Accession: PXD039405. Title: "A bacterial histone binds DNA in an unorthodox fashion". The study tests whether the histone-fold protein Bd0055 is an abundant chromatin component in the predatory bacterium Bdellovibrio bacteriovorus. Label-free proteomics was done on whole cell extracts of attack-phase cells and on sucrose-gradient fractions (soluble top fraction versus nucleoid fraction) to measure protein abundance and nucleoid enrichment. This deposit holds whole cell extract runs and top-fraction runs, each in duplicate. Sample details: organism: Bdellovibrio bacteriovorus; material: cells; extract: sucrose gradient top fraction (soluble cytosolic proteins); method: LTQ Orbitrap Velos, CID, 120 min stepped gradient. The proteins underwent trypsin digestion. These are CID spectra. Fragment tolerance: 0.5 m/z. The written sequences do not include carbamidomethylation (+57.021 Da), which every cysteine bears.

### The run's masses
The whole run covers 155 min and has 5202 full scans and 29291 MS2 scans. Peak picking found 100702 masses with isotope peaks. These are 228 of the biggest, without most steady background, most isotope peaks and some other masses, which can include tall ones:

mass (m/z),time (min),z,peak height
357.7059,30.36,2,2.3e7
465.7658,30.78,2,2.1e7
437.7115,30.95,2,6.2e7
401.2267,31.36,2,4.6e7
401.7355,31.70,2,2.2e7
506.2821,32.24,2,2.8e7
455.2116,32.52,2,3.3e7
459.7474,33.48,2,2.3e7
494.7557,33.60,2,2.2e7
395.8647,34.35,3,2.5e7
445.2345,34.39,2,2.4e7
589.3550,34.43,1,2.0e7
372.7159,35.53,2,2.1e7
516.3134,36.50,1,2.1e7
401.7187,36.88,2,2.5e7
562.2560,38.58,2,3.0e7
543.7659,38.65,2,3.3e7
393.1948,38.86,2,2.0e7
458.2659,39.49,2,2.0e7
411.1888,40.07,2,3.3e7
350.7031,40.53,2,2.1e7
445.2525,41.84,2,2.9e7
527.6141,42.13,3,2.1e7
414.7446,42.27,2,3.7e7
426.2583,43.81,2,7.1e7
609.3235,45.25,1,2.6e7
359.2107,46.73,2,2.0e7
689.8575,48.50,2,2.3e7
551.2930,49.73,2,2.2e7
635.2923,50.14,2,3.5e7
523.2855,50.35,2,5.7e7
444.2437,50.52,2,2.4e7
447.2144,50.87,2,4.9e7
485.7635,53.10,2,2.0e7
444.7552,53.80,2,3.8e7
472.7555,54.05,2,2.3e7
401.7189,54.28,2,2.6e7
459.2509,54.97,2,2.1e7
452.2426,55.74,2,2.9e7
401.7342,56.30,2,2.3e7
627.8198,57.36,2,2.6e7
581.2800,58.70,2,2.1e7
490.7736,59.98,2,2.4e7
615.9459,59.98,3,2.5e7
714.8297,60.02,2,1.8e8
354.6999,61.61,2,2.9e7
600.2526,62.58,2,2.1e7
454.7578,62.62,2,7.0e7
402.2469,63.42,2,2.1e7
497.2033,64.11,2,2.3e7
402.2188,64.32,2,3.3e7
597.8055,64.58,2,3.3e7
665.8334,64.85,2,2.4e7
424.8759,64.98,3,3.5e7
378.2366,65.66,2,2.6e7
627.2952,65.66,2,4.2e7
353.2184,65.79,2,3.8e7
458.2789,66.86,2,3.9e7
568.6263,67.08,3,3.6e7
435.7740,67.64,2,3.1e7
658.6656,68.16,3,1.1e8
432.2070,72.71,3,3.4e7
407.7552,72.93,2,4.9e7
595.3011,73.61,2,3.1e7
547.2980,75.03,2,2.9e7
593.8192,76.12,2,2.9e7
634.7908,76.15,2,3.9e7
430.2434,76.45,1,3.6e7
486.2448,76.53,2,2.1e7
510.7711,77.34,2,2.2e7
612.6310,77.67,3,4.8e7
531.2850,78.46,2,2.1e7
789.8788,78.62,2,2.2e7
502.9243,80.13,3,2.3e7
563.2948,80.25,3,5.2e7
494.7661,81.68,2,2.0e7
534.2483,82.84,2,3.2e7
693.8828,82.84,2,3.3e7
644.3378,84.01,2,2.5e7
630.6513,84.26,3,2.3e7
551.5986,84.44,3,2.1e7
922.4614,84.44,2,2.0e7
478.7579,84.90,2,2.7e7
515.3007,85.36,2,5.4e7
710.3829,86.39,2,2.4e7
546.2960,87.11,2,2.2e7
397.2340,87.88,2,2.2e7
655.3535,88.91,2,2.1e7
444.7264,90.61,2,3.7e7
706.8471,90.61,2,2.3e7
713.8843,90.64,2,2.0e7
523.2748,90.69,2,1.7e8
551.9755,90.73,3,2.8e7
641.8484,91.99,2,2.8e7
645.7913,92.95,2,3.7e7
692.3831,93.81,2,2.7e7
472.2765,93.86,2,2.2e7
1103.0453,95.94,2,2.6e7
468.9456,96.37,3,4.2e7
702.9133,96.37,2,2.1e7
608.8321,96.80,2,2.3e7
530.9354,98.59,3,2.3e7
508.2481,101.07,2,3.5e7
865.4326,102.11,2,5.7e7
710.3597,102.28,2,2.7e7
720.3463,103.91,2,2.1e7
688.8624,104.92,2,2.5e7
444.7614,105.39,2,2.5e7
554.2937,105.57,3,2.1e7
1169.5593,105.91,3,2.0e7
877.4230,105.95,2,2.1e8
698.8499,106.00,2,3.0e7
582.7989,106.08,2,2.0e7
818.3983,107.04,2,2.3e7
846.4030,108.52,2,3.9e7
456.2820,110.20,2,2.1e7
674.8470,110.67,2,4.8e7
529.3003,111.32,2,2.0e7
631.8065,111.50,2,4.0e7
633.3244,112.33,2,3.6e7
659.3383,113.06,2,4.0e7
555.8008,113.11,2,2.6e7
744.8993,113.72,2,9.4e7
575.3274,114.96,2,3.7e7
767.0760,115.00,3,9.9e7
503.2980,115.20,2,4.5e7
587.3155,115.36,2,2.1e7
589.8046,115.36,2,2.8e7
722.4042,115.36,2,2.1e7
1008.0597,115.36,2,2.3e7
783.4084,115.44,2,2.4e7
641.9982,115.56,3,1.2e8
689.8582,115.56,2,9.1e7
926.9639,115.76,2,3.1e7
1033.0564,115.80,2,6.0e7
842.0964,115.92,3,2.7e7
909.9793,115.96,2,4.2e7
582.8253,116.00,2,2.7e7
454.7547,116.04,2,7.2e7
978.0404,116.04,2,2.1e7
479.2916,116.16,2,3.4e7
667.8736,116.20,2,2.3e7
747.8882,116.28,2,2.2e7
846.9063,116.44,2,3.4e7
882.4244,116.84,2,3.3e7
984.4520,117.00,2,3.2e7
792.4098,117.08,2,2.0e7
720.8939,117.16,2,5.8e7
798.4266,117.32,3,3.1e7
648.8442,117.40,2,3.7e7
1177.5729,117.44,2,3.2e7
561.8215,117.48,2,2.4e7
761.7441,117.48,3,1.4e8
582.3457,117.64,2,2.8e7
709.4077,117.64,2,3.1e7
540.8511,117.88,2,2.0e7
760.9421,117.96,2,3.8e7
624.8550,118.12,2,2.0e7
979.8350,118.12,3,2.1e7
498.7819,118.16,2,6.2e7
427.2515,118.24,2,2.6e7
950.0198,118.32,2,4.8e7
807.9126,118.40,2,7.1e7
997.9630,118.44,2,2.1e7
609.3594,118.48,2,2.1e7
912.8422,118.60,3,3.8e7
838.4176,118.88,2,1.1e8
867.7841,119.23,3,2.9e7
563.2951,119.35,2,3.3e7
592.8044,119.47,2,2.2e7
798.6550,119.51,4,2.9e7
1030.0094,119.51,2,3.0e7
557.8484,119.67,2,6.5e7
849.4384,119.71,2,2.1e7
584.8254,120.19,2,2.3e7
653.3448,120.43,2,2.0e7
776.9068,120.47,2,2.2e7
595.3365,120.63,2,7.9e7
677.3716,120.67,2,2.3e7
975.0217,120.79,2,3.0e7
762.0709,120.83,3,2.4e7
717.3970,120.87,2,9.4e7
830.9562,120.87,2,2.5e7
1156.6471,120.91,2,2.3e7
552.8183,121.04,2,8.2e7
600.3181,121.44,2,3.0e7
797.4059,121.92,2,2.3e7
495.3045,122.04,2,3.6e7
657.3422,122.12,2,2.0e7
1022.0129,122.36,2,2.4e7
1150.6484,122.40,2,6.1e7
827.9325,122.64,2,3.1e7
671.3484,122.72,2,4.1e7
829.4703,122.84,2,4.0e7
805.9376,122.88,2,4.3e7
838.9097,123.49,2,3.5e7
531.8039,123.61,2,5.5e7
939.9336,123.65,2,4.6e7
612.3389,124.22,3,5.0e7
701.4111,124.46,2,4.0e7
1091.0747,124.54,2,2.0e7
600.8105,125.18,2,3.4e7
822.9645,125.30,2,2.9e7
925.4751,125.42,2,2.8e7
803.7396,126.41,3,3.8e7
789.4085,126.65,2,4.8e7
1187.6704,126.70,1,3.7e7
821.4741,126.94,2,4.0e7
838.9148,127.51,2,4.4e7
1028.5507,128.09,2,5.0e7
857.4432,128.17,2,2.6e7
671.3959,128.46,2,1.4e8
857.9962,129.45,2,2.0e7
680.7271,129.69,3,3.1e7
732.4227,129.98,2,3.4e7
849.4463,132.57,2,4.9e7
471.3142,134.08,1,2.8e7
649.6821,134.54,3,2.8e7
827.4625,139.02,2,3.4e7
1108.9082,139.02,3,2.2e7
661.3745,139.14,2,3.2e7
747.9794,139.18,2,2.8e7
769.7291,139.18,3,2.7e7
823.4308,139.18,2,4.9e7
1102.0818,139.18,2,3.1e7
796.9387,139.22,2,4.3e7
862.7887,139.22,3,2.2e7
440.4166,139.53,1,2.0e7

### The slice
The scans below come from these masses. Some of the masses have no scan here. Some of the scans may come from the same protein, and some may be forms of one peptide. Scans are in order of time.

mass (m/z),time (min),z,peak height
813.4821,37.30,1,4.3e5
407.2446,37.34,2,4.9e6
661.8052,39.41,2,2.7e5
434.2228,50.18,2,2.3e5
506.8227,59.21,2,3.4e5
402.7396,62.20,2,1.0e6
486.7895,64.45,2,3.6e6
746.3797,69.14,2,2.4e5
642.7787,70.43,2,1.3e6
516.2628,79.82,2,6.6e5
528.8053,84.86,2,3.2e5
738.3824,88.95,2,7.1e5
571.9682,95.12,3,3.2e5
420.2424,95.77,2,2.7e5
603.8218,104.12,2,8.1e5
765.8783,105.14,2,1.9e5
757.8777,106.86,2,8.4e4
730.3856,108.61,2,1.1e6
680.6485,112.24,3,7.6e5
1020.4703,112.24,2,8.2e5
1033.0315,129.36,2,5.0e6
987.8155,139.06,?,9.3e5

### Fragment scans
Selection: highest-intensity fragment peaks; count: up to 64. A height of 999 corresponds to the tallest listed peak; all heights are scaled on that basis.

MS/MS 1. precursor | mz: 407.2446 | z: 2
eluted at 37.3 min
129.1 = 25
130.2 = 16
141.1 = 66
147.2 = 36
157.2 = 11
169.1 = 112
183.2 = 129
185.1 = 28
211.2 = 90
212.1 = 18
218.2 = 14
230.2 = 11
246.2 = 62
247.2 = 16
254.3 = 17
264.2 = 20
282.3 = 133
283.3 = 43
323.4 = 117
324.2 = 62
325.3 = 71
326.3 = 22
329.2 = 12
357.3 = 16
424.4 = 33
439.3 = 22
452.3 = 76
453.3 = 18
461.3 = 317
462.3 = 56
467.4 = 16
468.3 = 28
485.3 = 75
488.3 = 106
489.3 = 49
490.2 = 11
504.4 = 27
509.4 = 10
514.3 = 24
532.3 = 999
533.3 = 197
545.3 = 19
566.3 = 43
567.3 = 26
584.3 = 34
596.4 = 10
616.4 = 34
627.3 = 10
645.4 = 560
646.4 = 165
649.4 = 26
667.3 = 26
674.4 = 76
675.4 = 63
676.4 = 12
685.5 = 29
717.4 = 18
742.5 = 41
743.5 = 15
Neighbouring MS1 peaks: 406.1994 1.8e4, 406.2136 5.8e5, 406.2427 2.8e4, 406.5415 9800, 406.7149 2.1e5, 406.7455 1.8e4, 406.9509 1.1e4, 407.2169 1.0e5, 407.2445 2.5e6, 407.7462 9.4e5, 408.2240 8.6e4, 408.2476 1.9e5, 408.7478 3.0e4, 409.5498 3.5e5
Explained peaks:
129.1 y1-H2O
141.1 a2
147.2 y1
169.1 b2
218.2 y2
264.2 b3-H2O
282.3 b3
323.4 y7(2+)
452.3 b5
453.3 b5 iso1
461.3 y5
462.3 y5 iso1
509.4 b6
514.3 y6-H2O
532.3 y6
533.3 y6 iso1
645.4 y7
646.4 y7 iso1
649.4 b8-H2O
667.3 b8
742.5 y8
743.5 y8 iso1
Proposed peptide: APIAVGSAK
Match probability: 98%

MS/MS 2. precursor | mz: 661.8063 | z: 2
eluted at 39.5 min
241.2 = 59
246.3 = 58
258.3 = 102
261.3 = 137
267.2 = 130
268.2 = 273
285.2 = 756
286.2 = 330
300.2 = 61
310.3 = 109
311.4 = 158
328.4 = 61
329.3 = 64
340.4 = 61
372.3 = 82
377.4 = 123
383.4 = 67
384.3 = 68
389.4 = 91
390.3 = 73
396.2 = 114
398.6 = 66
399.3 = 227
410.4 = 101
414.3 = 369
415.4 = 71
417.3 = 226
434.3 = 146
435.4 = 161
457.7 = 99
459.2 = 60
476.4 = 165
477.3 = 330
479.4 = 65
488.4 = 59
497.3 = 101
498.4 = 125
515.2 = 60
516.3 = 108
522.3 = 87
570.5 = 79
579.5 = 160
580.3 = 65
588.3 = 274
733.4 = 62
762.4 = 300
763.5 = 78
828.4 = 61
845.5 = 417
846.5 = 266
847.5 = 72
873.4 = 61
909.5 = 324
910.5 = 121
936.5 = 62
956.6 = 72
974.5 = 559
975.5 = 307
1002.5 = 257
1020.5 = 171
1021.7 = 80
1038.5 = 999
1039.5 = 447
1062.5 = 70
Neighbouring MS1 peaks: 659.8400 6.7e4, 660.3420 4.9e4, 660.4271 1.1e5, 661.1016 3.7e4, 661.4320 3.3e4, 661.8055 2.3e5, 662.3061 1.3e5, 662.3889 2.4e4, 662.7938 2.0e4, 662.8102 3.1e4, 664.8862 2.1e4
Explained peaks:
261.3 y3
267.2 b2-H2O
268.2 b2-NH3
285.2 b2
372.3 y4-H2O
390.3 y4
396.2 b3-H2O
414.3 b3
415.4 b3 iso1
477.3 y5
579.5 y11-H2O(2+)
588.3 y11(2+)
733.4 b6
762.4 y8
763.5 y8 iso1
828.4 b7-H2O
846.5 b7
847.5 b7 iso1
909.5 y9
910.5 y9 iso1
1020.5 y10-H2O
1021.7 y10-H2O iso1
1038.5 y10
1039.5 y10 iso1
1062.5 b9
Proposed peptide: FHEM[+15.9949]TALSEGGK
Match probability: 99%

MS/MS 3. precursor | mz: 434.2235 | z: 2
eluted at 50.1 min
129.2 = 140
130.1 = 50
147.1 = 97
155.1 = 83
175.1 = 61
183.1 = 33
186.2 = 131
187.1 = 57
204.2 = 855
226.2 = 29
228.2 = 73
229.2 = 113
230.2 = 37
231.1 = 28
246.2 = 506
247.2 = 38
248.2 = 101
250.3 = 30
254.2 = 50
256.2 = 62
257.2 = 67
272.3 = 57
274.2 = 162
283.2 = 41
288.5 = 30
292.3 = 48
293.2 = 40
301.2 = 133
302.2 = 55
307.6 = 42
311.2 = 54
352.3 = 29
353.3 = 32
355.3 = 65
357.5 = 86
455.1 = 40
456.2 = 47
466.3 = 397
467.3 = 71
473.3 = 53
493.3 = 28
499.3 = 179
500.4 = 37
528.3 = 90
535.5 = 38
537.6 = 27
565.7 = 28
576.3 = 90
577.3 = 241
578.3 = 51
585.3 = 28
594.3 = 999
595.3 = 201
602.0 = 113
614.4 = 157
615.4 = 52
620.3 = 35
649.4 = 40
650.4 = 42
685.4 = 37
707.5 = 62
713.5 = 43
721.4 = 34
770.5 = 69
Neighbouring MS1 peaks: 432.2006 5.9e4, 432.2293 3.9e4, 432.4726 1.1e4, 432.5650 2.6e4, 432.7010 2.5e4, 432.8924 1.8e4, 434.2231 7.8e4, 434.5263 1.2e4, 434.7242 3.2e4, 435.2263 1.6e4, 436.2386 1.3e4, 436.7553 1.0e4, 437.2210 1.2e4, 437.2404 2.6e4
Explained peaks:
129.2 y1-H2O
147.1 y1
246.2 a2
248.2 y2
256.2 b2-H2O
274.2 b2
455.1 b4-H2O
456.2 b4-NH3
466.3 y4
467.3 y4 iso1
473.3 b4
576.3 y5-H2O
577.3 y5-NH3
578.3 y5-NH3 iso1
594.3 y5
595.3 y5 iso1
620.3 b5
707.5 y6
721.4 b6
Proposed peptide: CLQAFTK
Match probability: 99%

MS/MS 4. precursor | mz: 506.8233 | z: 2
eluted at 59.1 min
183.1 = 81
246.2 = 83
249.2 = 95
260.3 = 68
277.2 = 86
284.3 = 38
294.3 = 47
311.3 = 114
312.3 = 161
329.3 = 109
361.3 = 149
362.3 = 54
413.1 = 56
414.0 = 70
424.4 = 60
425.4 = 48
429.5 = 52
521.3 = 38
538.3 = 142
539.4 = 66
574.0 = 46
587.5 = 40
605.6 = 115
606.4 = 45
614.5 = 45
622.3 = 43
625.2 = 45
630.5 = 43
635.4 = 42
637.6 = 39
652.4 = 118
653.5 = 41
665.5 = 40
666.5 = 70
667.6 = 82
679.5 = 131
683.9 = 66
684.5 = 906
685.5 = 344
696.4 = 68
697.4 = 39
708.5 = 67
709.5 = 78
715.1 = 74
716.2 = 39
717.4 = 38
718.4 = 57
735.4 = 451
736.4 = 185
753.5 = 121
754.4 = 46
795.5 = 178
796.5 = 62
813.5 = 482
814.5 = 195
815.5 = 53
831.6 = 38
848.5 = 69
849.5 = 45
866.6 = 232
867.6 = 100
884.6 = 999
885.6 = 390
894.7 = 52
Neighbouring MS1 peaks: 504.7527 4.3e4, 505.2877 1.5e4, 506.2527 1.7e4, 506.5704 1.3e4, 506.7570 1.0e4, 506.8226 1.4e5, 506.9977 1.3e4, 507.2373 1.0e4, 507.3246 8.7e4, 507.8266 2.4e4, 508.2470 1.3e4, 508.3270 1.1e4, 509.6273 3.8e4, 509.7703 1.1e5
Explained peaks:
183.1 b2-NH3
260.3 y2
294.3 y5(2+)
311.3 b3-H2O
312.3 b3-NH3
329.3 b3
361.3 y3
521.3 b5-H2O
539.4 b5
587.5 y5
635.4 b6-NH3
652.4 b6
653.5 b6 iso1
666.5 y6-H2O
684.5 y6
685.5 y6 iso1
735.4 b7-H2O
753.5 b7
754.4 b7 iso1
795.5 y7-H2O
813.5 y7
814.5 y7 iso1
848.5 b8-H2O
866.6 b8
884.6 y8
885.6 y8 iso1
Proposed peptide: KAEPLLTLK
Match probability: 99%

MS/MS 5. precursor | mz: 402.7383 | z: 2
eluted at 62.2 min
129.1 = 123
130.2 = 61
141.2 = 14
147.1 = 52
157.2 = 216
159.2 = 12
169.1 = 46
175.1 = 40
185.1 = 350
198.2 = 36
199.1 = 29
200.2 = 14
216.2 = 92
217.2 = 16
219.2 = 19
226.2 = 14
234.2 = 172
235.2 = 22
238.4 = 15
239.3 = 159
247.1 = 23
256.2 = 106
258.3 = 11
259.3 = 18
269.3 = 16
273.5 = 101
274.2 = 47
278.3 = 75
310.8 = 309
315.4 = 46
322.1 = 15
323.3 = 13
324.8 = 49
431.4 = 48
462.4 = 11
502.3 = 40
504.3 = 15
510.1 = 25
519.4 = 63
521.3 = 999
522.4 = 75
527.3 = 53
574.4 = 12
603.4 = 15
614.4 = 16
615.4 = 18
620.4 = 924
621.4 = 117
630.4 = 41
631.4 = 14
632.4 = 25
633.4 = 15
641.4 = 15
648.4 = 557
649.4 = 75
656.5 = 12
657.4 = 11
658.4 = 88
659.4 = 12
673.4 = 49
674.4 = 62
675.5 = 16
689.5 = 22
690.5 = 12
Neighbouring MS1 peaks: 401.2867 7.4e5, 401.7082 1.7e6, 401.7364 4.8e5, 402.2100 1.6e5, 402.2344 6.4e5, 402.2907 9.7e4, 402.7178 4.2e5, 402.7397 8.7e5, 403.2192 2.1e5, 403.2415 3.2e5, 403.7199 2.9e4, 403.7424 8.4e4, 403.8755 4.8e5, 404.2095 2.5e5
Explained peaks:
157.2 a2 or y1-H2O
175.1 y1
185.1 b2
256.2 a3
310.8 y5(2+)
431.4 b4
502.3 b5
521.3 y4
522.4 y4 iso1
620.4 y5
621.4 y5 iso1
630.4 b6
631.4 b6 iso1
Proposed peptide: ALVFAQR
Match probability: 95%

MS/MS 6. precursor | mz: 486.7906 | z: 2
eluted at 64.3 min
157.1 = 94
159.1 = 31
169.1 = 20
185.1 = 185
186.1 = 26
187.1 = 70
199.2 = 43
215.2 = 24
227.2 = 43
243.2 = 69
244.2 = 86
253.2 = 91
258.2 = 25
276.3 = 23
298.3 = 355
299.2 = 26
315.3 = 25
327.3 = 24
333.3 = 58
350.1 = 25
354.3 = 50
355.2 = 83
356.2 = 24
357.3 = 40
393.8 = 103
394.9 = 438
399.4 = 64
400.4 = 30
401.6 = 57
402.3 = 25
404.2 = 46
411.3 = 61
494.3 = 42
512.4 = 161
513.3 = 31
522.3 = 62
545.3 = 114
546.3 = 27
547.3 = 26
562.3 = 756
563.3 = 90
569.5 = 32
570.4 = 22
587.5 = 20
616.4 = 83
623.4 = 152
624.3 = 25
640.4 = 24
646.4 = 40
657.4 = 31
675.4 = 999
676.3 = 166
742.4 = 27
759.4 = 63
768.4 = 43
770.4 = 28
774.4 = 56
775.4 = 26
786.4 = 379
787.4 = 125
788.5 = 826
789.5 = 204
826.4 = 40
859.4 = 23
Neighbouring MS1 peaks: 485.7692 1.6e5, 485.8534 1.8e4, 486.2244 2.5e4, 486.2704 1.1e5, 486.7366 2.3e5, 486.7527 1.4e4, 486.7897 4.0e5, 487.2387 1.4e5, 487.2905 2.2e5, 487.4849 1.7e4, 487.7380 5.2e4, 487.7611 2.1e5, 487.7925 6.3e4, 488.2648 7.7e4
Explained peaks:
157.1 a2
185.1 b2
258.2 y2-H2O
276.3 y2
298.3 b3
333.3 y3
394.9 y8(2+)
404.2 y4
411.3 b4
494.3 b5-H2O
512.4 b5
513.3 b5 iso1
545.3 y6-NH3
546.3 y6-NH3 iso1
562.3 y6
563.3 y6 iso1
640.4 b7
657.4 y7-H2O
675.4 y7
676.3 y7 iso1
770.4 y8-H2O
788.5 y8
789.5 y8 iso1
826.4 b9
Proposed peptide: ALIITGAGEK
Match probability: 99%

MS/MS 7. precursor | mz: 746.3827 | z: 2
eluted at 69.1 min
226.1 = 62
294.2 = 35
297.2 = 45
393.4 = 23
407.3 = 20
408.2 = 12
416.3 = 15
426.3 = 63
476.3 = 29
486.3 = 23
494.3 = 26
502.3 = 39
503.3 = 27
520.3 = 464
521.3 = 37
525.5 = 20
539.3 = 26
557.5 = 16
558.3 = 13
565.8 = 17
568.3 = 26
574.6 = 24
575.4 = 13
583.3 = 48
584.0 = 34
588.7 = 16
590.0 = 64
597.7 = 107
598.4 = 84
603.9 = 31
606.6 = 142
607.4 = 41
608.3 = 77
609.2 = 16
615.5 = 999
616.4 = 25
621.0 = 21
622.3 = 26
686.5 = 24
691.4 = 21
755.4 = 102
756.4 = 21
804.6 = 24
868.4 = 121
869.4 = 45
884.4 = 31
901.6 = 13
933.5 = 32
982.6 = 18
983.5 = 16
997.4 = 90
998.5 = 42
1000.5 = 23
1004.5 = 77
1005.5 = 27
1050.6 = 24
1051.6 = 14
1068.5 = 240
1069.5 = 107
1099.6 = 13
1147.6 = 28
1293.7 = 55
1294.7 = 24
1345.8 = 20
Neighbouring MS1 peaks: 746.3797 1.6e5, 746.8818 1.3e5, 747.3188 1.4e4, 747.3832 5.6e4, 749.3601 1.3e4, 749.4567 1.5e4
Explained peaks:
294.2 y2
393.4 y3
407.3 b4-NH3
476.3 y4-H2O
494.3 y4
608.3 y5
609.2 y5 iso1
755.4 y6
756.4 y6 iso1
868.4 y7
869.4 y7 iso1
884.4 b8
997.4 y8
998.5 b9
1050.6 y9-H2O
1068.5 y9
1069.5 y9 iso1
1099.6 b10
1293.7 y11
1294.7 y11 iso1
Proposed peptide: VVPQAELM[+15.9949]NTVM[+15.9949]K
Match probability: 99%

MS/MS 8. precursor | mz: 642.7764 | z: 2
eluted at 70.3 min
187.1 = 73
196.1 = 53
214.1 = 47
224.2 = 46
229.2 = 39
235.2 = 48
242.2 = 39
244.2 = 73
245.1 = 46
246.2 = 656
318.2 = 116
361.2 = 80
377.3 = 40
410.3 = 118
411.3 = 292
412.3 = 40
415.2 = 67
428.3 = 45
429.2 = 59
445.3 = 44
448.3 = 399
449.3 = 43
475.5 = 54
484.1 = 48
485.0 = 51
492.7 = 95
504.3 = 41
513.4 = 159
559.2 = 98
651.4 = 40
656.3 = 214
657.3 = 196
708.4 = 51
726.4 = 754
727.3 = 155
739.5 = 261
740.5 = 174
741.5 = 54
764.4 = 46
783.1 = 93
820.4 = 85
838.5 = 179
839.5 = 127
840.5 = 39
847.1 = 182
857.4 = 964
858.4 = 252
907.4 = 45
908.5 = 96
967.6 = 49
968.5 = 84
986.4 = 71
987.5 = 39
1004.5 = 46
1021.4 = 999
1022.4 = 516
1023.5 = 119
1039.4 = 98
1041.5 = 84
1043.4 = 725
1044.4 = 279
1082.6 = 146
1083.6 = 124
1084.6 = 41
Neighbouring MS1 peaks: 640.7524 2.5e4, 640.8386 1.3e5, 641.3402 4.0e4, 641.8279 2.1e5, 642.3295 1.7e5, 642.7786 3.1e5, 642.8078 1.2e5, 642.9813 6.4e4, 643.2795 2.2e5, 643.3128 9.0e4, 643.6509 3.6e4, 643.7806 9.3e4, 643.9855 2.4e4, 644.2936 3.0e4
Explained peaks:
214.1 a2
224.2 b2-H2O
229.2 y2-NH3
242.2 b2
246.2 y2
361.2 y3
410.3 b4-H2O
411.3 b4-NH3
412.3 b4-NH3 iso1
428.3 b4
429.2 y7(2+)
448.3 y4
449.3 y4 iso1
513.4 y9-H2O(2+)
559.2 b5
656.3 b6-H2O
708.4 y6-H2O
726.4 y6
727.3 y6 iso1
820.4 b7-NH3
857.4 y7
858.4 y7 iso1
907.4 b8-NH3
986.4 y8
987.5 y8 iso1
1021.4 b9-H2O
1022.4 b9-H2O iso1
1039.4 b9
1043.4 y9
1044.4 y9 iso1
Proposed peptide: QIGEMDYSDAR
Match probability: 90%

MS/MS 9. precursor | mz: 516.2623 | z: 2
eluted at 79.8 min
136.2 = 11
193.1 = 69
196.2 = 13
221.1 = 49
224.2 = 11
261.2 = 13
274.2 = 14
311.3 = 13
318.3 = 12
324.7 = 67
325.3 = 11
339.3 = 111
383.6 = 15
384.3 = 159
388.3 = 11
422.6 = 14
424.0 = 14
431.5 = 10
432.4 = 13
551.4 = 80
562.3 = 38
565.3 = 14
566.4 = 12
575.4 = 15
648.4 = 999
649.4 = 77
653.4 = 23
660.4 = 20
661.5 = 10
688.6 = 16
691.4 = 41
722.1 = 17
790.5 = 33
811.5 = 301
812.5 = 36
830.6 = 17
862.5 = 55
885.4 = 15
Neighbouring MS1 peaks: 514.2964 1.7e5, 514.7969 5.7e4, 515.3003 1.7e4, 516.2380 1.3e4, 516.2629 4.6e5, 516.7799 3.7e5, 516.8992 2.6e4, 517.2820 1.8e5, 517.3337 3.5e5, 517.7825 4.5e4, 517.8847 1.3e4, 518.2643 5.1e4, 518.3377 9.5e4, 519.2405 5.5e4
Explained peaks:
193.1 a2
221.1 b2
324.7 y5(2+)
384.3 b3
388.3 y3
551.4 y4
648.4 y5
649.4 y5 iso1
811.5 y6
812.5 y6 iso1
Proposed peptide: GYYPYQLK
Match probability: 99%

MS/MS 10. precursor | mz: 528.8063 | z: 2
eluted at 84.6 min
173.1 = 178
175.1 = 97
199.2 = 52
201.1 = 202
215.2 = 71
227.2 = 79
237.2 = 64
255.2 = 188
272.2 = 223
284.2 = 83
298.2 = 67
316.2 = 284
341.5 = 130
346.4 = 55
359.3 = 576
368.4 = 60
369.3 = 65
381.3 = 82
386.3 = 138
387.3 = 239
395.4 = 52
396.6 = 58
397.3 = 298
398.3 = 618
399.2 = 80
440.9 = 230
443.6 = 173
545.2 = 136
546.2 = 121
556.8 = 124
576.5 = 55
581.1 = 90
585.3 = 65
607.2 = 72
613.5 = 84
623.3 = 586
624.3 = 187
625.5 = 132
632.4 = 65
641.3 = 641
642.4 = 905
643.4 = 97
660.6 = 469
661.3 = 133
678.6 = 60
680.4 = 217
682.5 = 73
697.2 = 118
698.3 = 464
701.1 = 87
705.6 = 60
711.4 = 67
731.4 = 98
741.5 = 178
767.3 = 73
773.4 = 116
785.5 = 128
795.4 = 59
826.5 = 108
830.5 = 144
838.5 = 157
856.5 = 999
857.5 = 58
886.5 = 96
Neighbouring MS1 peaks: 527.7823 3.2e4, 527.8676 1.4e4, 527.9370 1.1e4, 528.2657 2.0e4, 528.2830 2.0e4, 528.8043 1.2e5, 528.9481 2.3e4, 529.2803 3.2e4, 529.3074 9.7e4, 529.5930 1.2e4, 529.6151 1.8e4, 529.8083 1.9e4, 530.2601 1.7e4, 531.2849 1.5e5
Explained peaks:
173.1 a2
175.1 y1
201.1 b2
255.2 y2-NH3
272.2 y2
298.2 b3-H2O
316.2 b3
359.3 y3
387.3 a4
397.3 b4-H2O
623.3 b6-H2O
624.3 b6-H2O iso1
641.3 b6
642.4 y6
643.4 y6 iso1
680.4 b7-H2O
698.3 b7
741.5 y7
767.3 b8-H2O
785.5 b8
838.5 y8-H2O
856.5 y8
857.5 y8 iso1
Proposed peptide: TVDVLIGSPR
Match probability: 99%

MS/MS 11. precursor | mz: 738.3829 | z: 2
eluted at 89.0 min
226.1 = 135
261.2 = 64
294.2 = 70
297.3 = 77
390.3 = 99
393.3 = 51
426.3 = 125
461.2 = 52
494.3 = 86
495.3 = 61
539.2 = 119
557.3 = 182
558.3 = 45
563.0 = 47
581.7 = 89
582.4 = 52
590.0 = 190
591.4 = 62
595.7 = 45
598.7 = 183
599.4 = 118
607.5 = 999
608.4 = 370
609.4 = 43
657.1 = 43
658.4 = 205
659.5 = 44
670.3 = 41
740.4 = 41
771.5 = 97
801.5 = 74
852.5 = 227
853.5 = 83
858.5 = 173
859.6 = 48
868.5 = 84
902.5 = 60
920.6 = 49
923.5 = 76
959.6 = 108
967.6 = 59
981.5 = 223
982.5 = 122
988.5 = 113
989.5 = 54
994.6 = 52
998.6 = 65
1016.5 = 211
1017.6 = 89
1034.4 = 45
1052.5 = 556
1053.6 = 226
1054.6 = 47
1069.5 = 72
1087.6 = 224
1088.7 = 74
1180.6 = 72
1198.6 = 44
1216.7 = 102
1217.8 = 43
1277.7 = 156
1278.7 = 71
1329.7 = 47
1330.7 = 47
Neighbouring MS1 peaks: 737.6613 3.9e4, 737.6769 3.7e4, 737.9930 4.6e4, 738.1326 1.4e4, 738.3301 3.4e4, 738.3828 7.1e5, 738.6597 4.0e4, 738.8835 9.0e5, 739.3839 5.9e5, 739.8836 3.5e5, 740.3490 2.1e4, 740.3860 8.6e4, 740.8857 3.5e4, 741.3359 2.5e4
Compared with scan 7, this peptide measures about 16.00 Da lighter. Recurring here: that scan's y2, y3, y4 and y5. Shifted by that mass: that scan's b8 to 868.5, y7 to 852.5, y8 to 981.5, y9 to 1052.5, y11 to 1277.7.
Explained peaks:
294.2 y2
393.3 y3
494.3 y4
495.3 b5
608.4 y5
609.4 y5 iso1
852.5 y7
853.5 y7 iso1
868.5 b8
981.5 y8
1034.4 y9-H2O
1052.5 y9
1053.6 y9 iso1
1180.6 y10
1277.7 y11
1278.7 y11 iso1
1329.7 b12
1330.7 b12 iso1
Proposed peptide: VVPQAELMNTVM[+15.9949]K
Match probability: 99%

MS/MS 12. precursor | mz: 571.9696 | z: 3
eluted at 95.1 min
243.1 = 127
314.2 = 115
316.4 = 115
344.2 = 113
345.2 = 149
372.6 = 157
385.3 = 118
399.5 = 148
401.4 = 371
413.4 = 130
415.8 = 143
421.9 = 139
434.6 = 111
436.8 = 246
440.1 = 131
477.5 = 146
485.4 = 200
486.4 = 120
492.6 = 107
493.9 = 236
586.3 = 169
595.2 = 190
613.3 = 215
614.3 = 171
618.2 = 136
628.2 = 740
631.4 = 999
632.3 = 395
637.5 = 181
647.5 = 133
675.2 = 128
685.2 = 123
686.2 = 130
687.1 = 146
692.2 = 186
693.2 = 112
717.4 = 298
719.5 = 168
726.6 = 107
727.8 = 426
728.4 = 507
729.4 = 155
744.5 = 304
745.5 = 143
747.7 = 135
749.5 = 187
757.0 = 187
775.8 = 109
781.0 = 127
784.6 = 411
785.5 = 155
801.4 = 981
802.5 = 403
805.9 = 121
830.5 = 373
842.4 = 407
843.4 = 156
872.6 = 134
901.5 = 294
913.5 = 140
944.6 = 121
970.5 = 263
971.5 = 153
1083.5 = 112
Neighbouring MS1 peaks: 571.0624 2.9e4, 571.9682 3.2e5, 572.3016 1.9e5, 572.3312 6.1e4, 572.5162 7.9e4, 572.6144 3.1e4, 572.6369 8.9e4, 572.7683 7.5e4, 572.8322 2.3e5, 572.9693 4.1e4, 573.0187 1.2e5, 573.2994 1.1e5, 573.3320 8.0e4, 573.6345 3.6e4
Explained peaks:
314.2 y3-NH3
316.4 y5(2+)
385.3 b3
401.4 y7(2+)
421.9 b7(2+)
436.8 y8(2+)
493.9 y9(2+)
613.3 b5
631.4 y5
632.3 y5 iso1
727.8 b13(2+)
728.4 b6
729.4 b6 iso1
744.5 y6
745.5 y6 iso1
784.6 b14(2+)
801.4 y7
802.5 y7 iso1
842.4 b7
843.4 b7 iso1
872.6 y8
913.5 b8
970.5 b9
971.5 b9 iso1
1083.5 b10
Proposed peptide: DLRLDDNAGLYHALK
Match probability: 99%

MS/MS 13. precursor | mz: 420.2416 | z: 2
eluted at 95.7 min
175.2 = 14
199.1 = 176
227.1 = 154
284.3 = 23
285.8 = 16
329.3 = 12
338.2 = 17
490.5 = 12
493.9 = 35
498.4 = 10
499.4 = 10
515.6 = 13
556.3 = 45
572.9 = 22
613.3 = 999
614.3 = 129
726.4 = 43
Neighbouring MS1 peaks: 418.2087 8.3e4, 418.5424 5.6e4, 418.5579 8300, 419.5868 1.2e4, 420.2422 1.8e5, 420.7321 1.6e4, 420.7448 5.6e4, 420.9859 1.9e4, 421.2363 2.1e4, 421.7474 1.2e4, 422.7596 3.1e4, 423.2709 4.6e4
Explained peaks:
175.2 y1
199.1 a2
227.1 b2
284.3 b3
338.2 y2
556.3 y4
613.3 y5
614.3 y5 iso1
726.4 y6
Proposed peptide: LLGFAYR
Match probability: 99%

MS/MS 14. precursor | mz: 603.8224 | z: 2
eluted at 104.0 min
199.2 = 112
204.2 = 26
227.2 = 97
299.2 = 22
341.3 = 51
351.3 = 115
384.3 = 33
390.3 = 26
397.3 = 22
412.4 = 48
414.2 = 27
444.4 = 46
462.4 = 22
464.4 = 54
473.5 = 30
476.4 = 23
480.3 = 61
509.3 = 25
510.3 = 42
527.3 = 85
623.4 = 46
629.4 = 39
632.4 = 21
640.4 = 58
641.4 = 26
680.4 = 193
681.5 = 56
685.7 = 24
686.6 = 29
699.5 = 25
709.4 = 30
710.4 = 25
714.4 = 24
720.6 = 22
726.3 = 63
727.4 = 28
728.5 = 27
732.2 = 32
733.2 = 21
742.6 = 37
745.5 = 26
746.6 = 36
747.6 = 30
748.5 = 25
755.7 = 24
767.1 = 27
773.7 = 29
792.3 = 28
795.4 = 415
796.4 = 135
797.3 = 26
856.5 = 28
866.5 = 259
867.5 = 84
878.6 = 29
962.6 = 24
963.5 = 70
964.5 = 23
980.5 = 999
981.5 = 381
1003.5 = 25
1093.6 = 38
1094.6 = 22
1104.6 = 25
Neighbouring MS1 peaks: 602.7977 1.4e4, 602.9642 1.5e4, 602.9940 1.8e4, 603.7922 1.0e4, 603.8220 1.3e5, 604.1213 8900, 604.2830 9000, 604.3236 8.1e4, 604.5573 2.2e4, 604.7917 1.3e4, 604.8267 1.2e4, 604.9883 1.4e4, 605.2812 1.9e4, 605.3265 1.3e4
Explained peaks:
199.2 a2
204.2 y2
227.2 b2
341.3 b3
351.3 y3
384.3 a4
412.4 b4
480.3 y4
509.3 b5-H2O
510.3 b5-NH3
527.3 b5
623.4 b6-NH3
640.4 b6
641.4 b6 iso1
680.4 y6
681.5 y6 iso1
699.5 a7
709.4 b7-H2O
795.4 y7
796.4 y7 iso1
856.5 b8
866.5 y8
867.5 y8 iso1
962.6 y9-H2O
963.5 y9-NH3
964.5 y9-NH3 iso1
980.5 y9
981.5 y9 iso1
1003.5 b9
1093.6 y10
1094.6 y10 iso1
Proposed peptide: LLNADISEFGK
Match probability: 99%

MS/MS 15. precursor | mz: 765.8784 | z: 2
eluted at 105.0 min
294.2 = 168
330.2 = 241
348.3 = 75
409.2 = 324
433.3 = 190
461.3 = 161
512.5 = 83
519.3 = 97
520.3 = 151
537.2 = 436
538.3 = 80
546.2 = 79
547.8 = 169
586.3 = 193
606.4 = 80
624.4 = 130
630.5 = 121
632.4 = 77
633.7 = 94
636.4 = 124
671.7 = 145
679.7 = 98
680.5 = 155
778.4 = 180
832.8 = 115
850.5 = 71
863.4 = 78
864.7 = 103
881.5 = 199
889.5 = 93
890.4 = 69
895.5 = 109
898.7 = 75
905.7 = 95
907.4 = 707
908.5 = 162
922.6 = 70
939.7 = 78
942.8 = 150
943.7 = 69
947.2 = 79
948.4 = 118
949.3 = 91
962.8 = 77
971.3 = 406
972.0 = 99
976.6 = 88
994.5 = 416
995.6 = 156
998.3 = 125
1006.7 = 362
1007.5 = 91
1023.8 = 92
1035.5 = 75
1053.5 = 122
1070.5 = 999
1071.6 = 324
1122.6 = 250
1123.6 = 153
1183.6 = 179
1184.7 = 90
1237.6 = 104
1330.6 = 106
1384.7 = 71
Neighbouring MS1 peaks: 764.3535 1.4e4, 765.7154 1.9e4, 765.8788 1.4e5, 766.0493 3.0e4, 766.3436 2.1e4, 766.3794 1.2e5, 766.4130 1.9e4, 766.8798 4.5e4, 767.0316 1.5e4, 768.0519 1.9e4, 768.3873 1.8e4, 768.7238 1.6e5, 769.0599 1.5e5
Explained peaks:
294.2 y2
330.2 b3-H2O
348.3 b3
409.2 y3
433.3 a4
461.3 b4
519.3 y4-H2O
520.3 y4-NH3
537.2 y4
538.3 y4 iso1
606.4 b5-H2O
624.4 b5
632.4 y5-H2O
778.4 y6
863.4 b7-H2O
881.5 b7
907.4 y7
908.5 y7 iso1
976.6 b8-H2O
994.5 b8
995.6 b8 iso1
1070.5 y8
1071.6 y8 iso1
1122.6 b9
1123.6 b9 iso1
1183.6 y9
1184.7 y9 iso1
1237.6 b10
1330.6 y10
1384.7 b11
Proposed peptide: VTFIYEQIQDM[+15.9949]K
Match probability: 99%

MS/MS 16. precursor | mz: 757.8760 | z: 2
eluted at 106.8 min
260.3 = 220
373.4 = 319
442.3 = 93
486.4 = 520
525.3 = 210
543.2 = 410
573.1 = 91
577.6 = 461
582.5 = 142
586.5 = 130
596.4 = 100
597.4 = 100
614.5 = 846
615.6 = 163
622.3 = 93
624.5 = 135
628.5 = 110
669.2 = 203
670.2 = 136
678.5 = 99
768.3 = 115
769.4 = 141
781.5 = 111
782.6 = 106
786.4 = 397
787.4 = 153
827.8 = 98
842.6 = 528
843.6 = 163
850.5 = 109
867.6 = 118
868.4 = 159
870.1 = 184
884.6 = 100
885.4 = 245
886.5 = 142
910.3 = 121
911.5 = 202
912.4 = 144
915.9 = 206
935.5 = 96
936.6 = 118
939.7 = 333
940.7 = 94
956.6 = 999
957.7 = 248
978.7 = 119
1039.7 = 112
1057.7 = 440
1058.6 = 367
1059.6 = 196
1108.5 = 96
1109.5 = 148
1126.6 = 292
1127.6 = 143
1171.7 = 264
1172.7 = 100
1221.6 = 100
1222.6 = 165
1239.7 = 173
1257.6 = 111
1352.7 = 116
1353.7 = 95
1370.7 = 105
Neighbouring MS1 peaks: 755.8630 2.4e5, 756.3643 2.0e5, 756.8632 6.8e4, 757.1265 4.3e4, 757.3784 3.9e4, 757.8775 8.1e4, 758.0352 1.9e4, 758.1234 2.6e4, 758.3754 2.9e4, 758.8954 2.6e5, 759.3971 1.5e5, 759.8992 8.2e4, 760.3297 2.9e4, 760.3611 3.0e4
Explained peaks: no assignments
Proposed peptide: unidentified

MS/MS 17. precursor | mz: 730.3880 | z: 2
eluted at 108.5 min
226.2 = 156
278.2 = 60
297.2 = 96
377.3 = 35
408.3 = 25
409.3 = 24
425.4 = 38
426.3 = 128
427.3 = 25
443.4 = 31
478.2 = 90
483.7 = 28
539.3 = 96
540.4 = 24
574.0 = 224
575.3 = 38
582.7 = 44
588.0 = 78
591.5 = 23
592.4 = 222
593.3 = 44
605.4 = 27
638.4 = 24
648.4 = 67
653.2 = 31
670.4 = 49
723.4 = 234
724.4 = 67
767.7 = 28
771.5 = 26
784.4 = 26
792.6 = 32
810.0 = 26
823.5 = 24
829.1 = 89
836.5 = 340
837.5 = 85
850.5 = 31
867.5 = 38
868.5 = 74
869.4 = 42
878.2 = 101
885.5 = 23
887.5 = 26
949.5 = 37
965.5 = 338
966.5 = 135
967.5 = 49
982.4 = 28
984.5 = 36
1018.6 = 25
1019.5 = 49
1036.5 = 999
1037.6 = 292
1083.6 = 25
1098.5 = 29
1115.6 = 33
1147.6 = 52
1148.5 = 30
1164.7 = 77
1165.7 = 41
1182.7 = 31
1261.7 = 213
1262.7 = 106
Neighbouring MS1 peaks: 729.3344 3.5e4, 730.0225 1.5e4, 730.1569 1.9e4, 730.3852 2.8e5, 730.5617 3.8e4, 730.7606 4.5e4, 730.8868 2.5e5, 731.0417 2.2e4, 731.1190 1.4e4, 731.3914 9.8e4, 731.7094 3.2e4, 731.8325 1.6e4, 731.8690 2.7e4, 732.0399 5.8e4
Compared with scan 11, the neutral mass is about 15.99 Da lighter. Shared peaks include scan 11's b8. Moved by the same mass: scan 11's y3 to 377.3, y5 to 592.4, y7 to 836.5, y8 to 965.5, y9 to 1036.5.
Explained peaks:
377.3 y3
478.2 y4 or b5-NH3
574.0 y10-H2O(2+)
575.3 y5-NH3
592.4 y5
593.3 y5 iso1
723.4 y6
724.4 y6 iso1
836.5 y7
837.5 y7 iso1
850.5 b8-H2O
868.5 b8
869.4 b8 iso1
965.5 y8
966.5 y8 iso1
982.4 b9
1018.6 y9-H2O
1019.5 y9-NH3
1036.5 y9
1037.6 y9 iso1
1083.6 b10
1147.6 y10-NH3
1148.5 y10-NH3 iso1
1182.7 b11
1261.7 y11
1262.7 y11 iso1
Proposed peptide: VVPQAELMNTVMK
Match probability: 99%

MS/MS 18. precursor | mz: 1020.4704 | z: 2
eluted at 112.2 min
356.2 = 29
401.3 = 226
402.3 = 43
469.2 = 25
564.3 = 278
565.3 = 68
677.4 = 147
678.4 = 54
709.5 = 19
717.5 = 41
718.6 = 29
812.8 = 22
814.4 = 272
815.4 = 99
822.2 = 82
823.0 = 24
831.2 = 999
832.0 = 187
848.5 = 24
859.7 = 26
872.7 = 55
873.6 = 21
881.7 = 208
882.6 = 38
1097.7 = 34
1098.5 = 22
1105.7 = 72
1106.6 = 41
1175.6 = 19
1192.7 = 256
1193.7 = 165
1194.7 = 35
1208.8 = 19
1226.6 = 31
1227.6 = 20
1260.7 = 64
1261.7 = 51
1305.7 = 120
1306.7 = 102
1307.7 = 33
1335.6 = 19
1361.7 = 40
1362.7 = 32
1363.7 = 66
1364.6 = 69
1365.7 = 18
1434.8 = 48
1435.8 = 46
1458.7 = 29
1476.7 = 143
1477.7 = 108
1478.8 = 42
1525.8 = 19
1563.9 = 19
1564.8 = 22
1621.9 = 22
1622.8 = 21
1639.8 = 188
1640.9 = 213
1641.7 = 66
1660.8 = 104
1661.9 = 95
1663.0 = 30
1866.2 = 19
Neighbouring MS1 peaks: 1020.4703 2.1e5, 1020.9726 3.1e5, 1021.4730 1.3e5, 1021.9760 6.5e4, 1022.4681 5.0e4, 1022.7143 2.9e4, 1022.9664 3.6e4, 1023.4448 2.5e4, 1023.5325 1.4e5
Explained peaks:
401.3 y3
402.3 y3 iso1
564.3 y4
565.3 y4 iso1
677.4 y5
678.4 y5 iso1
814.4 y6
815.4 y6 iso1
822.2 y13-H2O(2+)
831.2 y13(2+)
848.5 b7
881.7 y14(2+)
1105.7 y8
1106.6 y8 iso1
1175.6 y9-NH3
1192.7 y9
1193.7 y9 iso1
1226.6 b10
1227.6 b10 iso1
1305.7 y10
1306.7 y10 iso1
1335.6 a11
1363.7 b11
1364.6 b11 iso1
1434.8 y11
1435.8 y11 iso1
1458.7 b12-H2O
1476.7 b12
1477.7 b12 iso1
1563.9 y12
1564.8 y12 iso1
1639.8 b13
1640.9 b13 iso1
1660.8 y13
1661.9 y13 iso1
Proposed peptide: DYTPEELSQYHLYPER
Match probability: 99%

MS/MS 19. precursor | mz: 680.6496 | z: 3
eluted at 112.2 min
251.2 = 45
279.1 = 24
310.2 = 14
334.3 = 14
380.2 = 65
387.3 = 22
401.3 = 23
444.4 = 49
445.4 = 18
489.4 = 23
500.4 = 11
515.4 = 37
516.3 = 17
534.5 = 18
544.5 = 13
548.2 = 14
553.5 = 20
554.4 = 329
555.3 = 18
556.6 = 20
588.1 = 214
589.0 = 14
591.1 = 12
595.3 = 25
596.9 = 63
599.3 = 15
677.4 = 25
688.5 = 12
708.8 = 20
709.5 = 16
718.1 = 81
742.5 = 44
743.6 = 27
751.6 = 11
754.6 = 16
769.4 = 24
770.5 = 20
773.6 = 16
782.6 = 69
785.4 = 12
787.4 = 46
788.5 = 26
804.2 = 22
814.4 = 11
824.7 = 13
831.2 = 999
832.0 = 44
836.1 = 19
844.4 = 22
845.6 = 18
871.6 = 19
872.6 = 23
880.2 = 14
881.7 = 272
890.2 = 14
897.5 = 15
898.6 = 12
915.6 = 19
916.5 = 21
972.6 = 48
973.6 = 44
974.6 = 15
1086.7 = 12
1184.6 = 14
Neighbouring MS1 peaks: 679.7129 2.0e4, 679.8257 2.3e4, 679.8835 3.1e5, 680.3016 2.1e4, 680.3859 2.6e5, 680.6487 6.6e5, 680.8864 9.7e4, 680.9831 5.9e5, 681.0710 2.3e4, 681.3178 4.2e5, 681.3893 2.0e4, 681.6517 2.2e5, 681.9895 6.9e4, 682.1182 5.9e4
Same neutral mass as scan 18, at another charge and at about the same time. Shared peaks include that scan's y3, y5, y13(2+) and y14(2+).
Explained peaks:
251.2 a2
279.1 b2
380.2 b3
401.3 y3
489.4 y7(2+)
554.4 y13(3+)
596.9 y9(2+)
677.4 y5
718.1 y11(2+)
782.6 y12(2+)
831.2 y13(2+)
872.6 y14-H2O(2+)
881.7 y14(2+)
Proposed peptide: DYTPEELSQYHLYPER
Match probability: 99%

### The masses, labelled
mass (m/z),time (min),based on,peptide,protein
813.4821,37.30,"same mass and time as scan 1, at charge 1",APIAVGSAK,Uncharacterized protein (Q6MLZ9)
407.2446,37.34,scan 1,APIAVGSAK,Uncharacterized protein (Q6MLZ9)
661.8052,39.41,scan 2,FHEM[+15.9949]TALSEGGK,HD-GYP domain-containing protein (Q6MM25)
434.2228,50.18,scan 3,CLQAFTK,phr
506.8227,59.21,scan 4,KAEPLLTLK,phr
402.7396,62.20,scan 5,ALVFAQR,Uncharacterized protein (Q6MLZ9)
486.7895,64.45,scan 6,ALIITGAGEK,Uncharacterized protein (Q6MLZ9)
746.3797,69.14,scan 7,VVPQAELM[+15.9949]NTVM[+15.9949]K,Uncharacterized protein (Q6MLZ9)
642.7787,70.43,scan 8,QIGEMDYSDAR,Uncharacterized protein (Q6MLZ9)
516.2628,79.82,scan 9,GYYPYQLK,HD-GYP domain-containing protein (Q6MM25)
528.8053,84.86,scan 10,TVDVLIGSPR,HD-GYP domain-containing protein (Q6MM25)
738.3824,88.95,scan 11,VVPQAELMNTVM[+15.9949]K,Uncharacterized protein (Q6MLZ9)
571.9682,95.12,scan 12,DLRLDDNAGLYHALK,phr
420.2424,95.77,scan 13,LLGFAYR,HD-GYP domain-containing protein (Q6MM25)
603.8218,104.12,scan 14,LLNADISEFGK,HD-GYP domain-containing protein (Q6MM25)
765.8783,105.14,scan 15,VTFIYEQIQDM[+15.9949]K,phr
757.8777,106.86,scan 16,unassigned,-
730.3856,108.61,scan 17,VVPQAELMNTVMK,Uncharacterized protein (Q6MLZ9)
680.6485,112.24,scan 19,DYTPEELSQYHLYPER,HD-GYP domain-containing protein (Q6MM25)
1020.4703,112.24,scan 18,DYTPEELSQYHLYPER,HD-GYP domain-containing protein (Q6MM25)
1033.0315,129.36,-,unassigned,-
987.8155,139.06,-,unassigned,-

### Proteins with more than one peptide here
- Scans 1, 5, 6, 7, 8, 11 and 17: 5 peptides of Uncharacterized protein (Bd1852, Q6MLZ9). These scans cover residues 45-65, 84-90, 187-199 and 208-216 of its 265 residues.
- Scans 2, 9, 10, 13, 14, 18 and 19: 6 peptides of HD-GYP domain-containing protein (Bd1822, Q6MM25). These scans cover residues 8-17, 30-37, 344-359 and 395-424 of its 463 residues.
- Scans 3, 4, 12 and 15: 4 peptides of Deoxyribodipyrimidine photolyase-class I (phr, Q6ML17). These scans cover residues 12-26, 53-64, 183-191 and 425-431 of its 435 residues.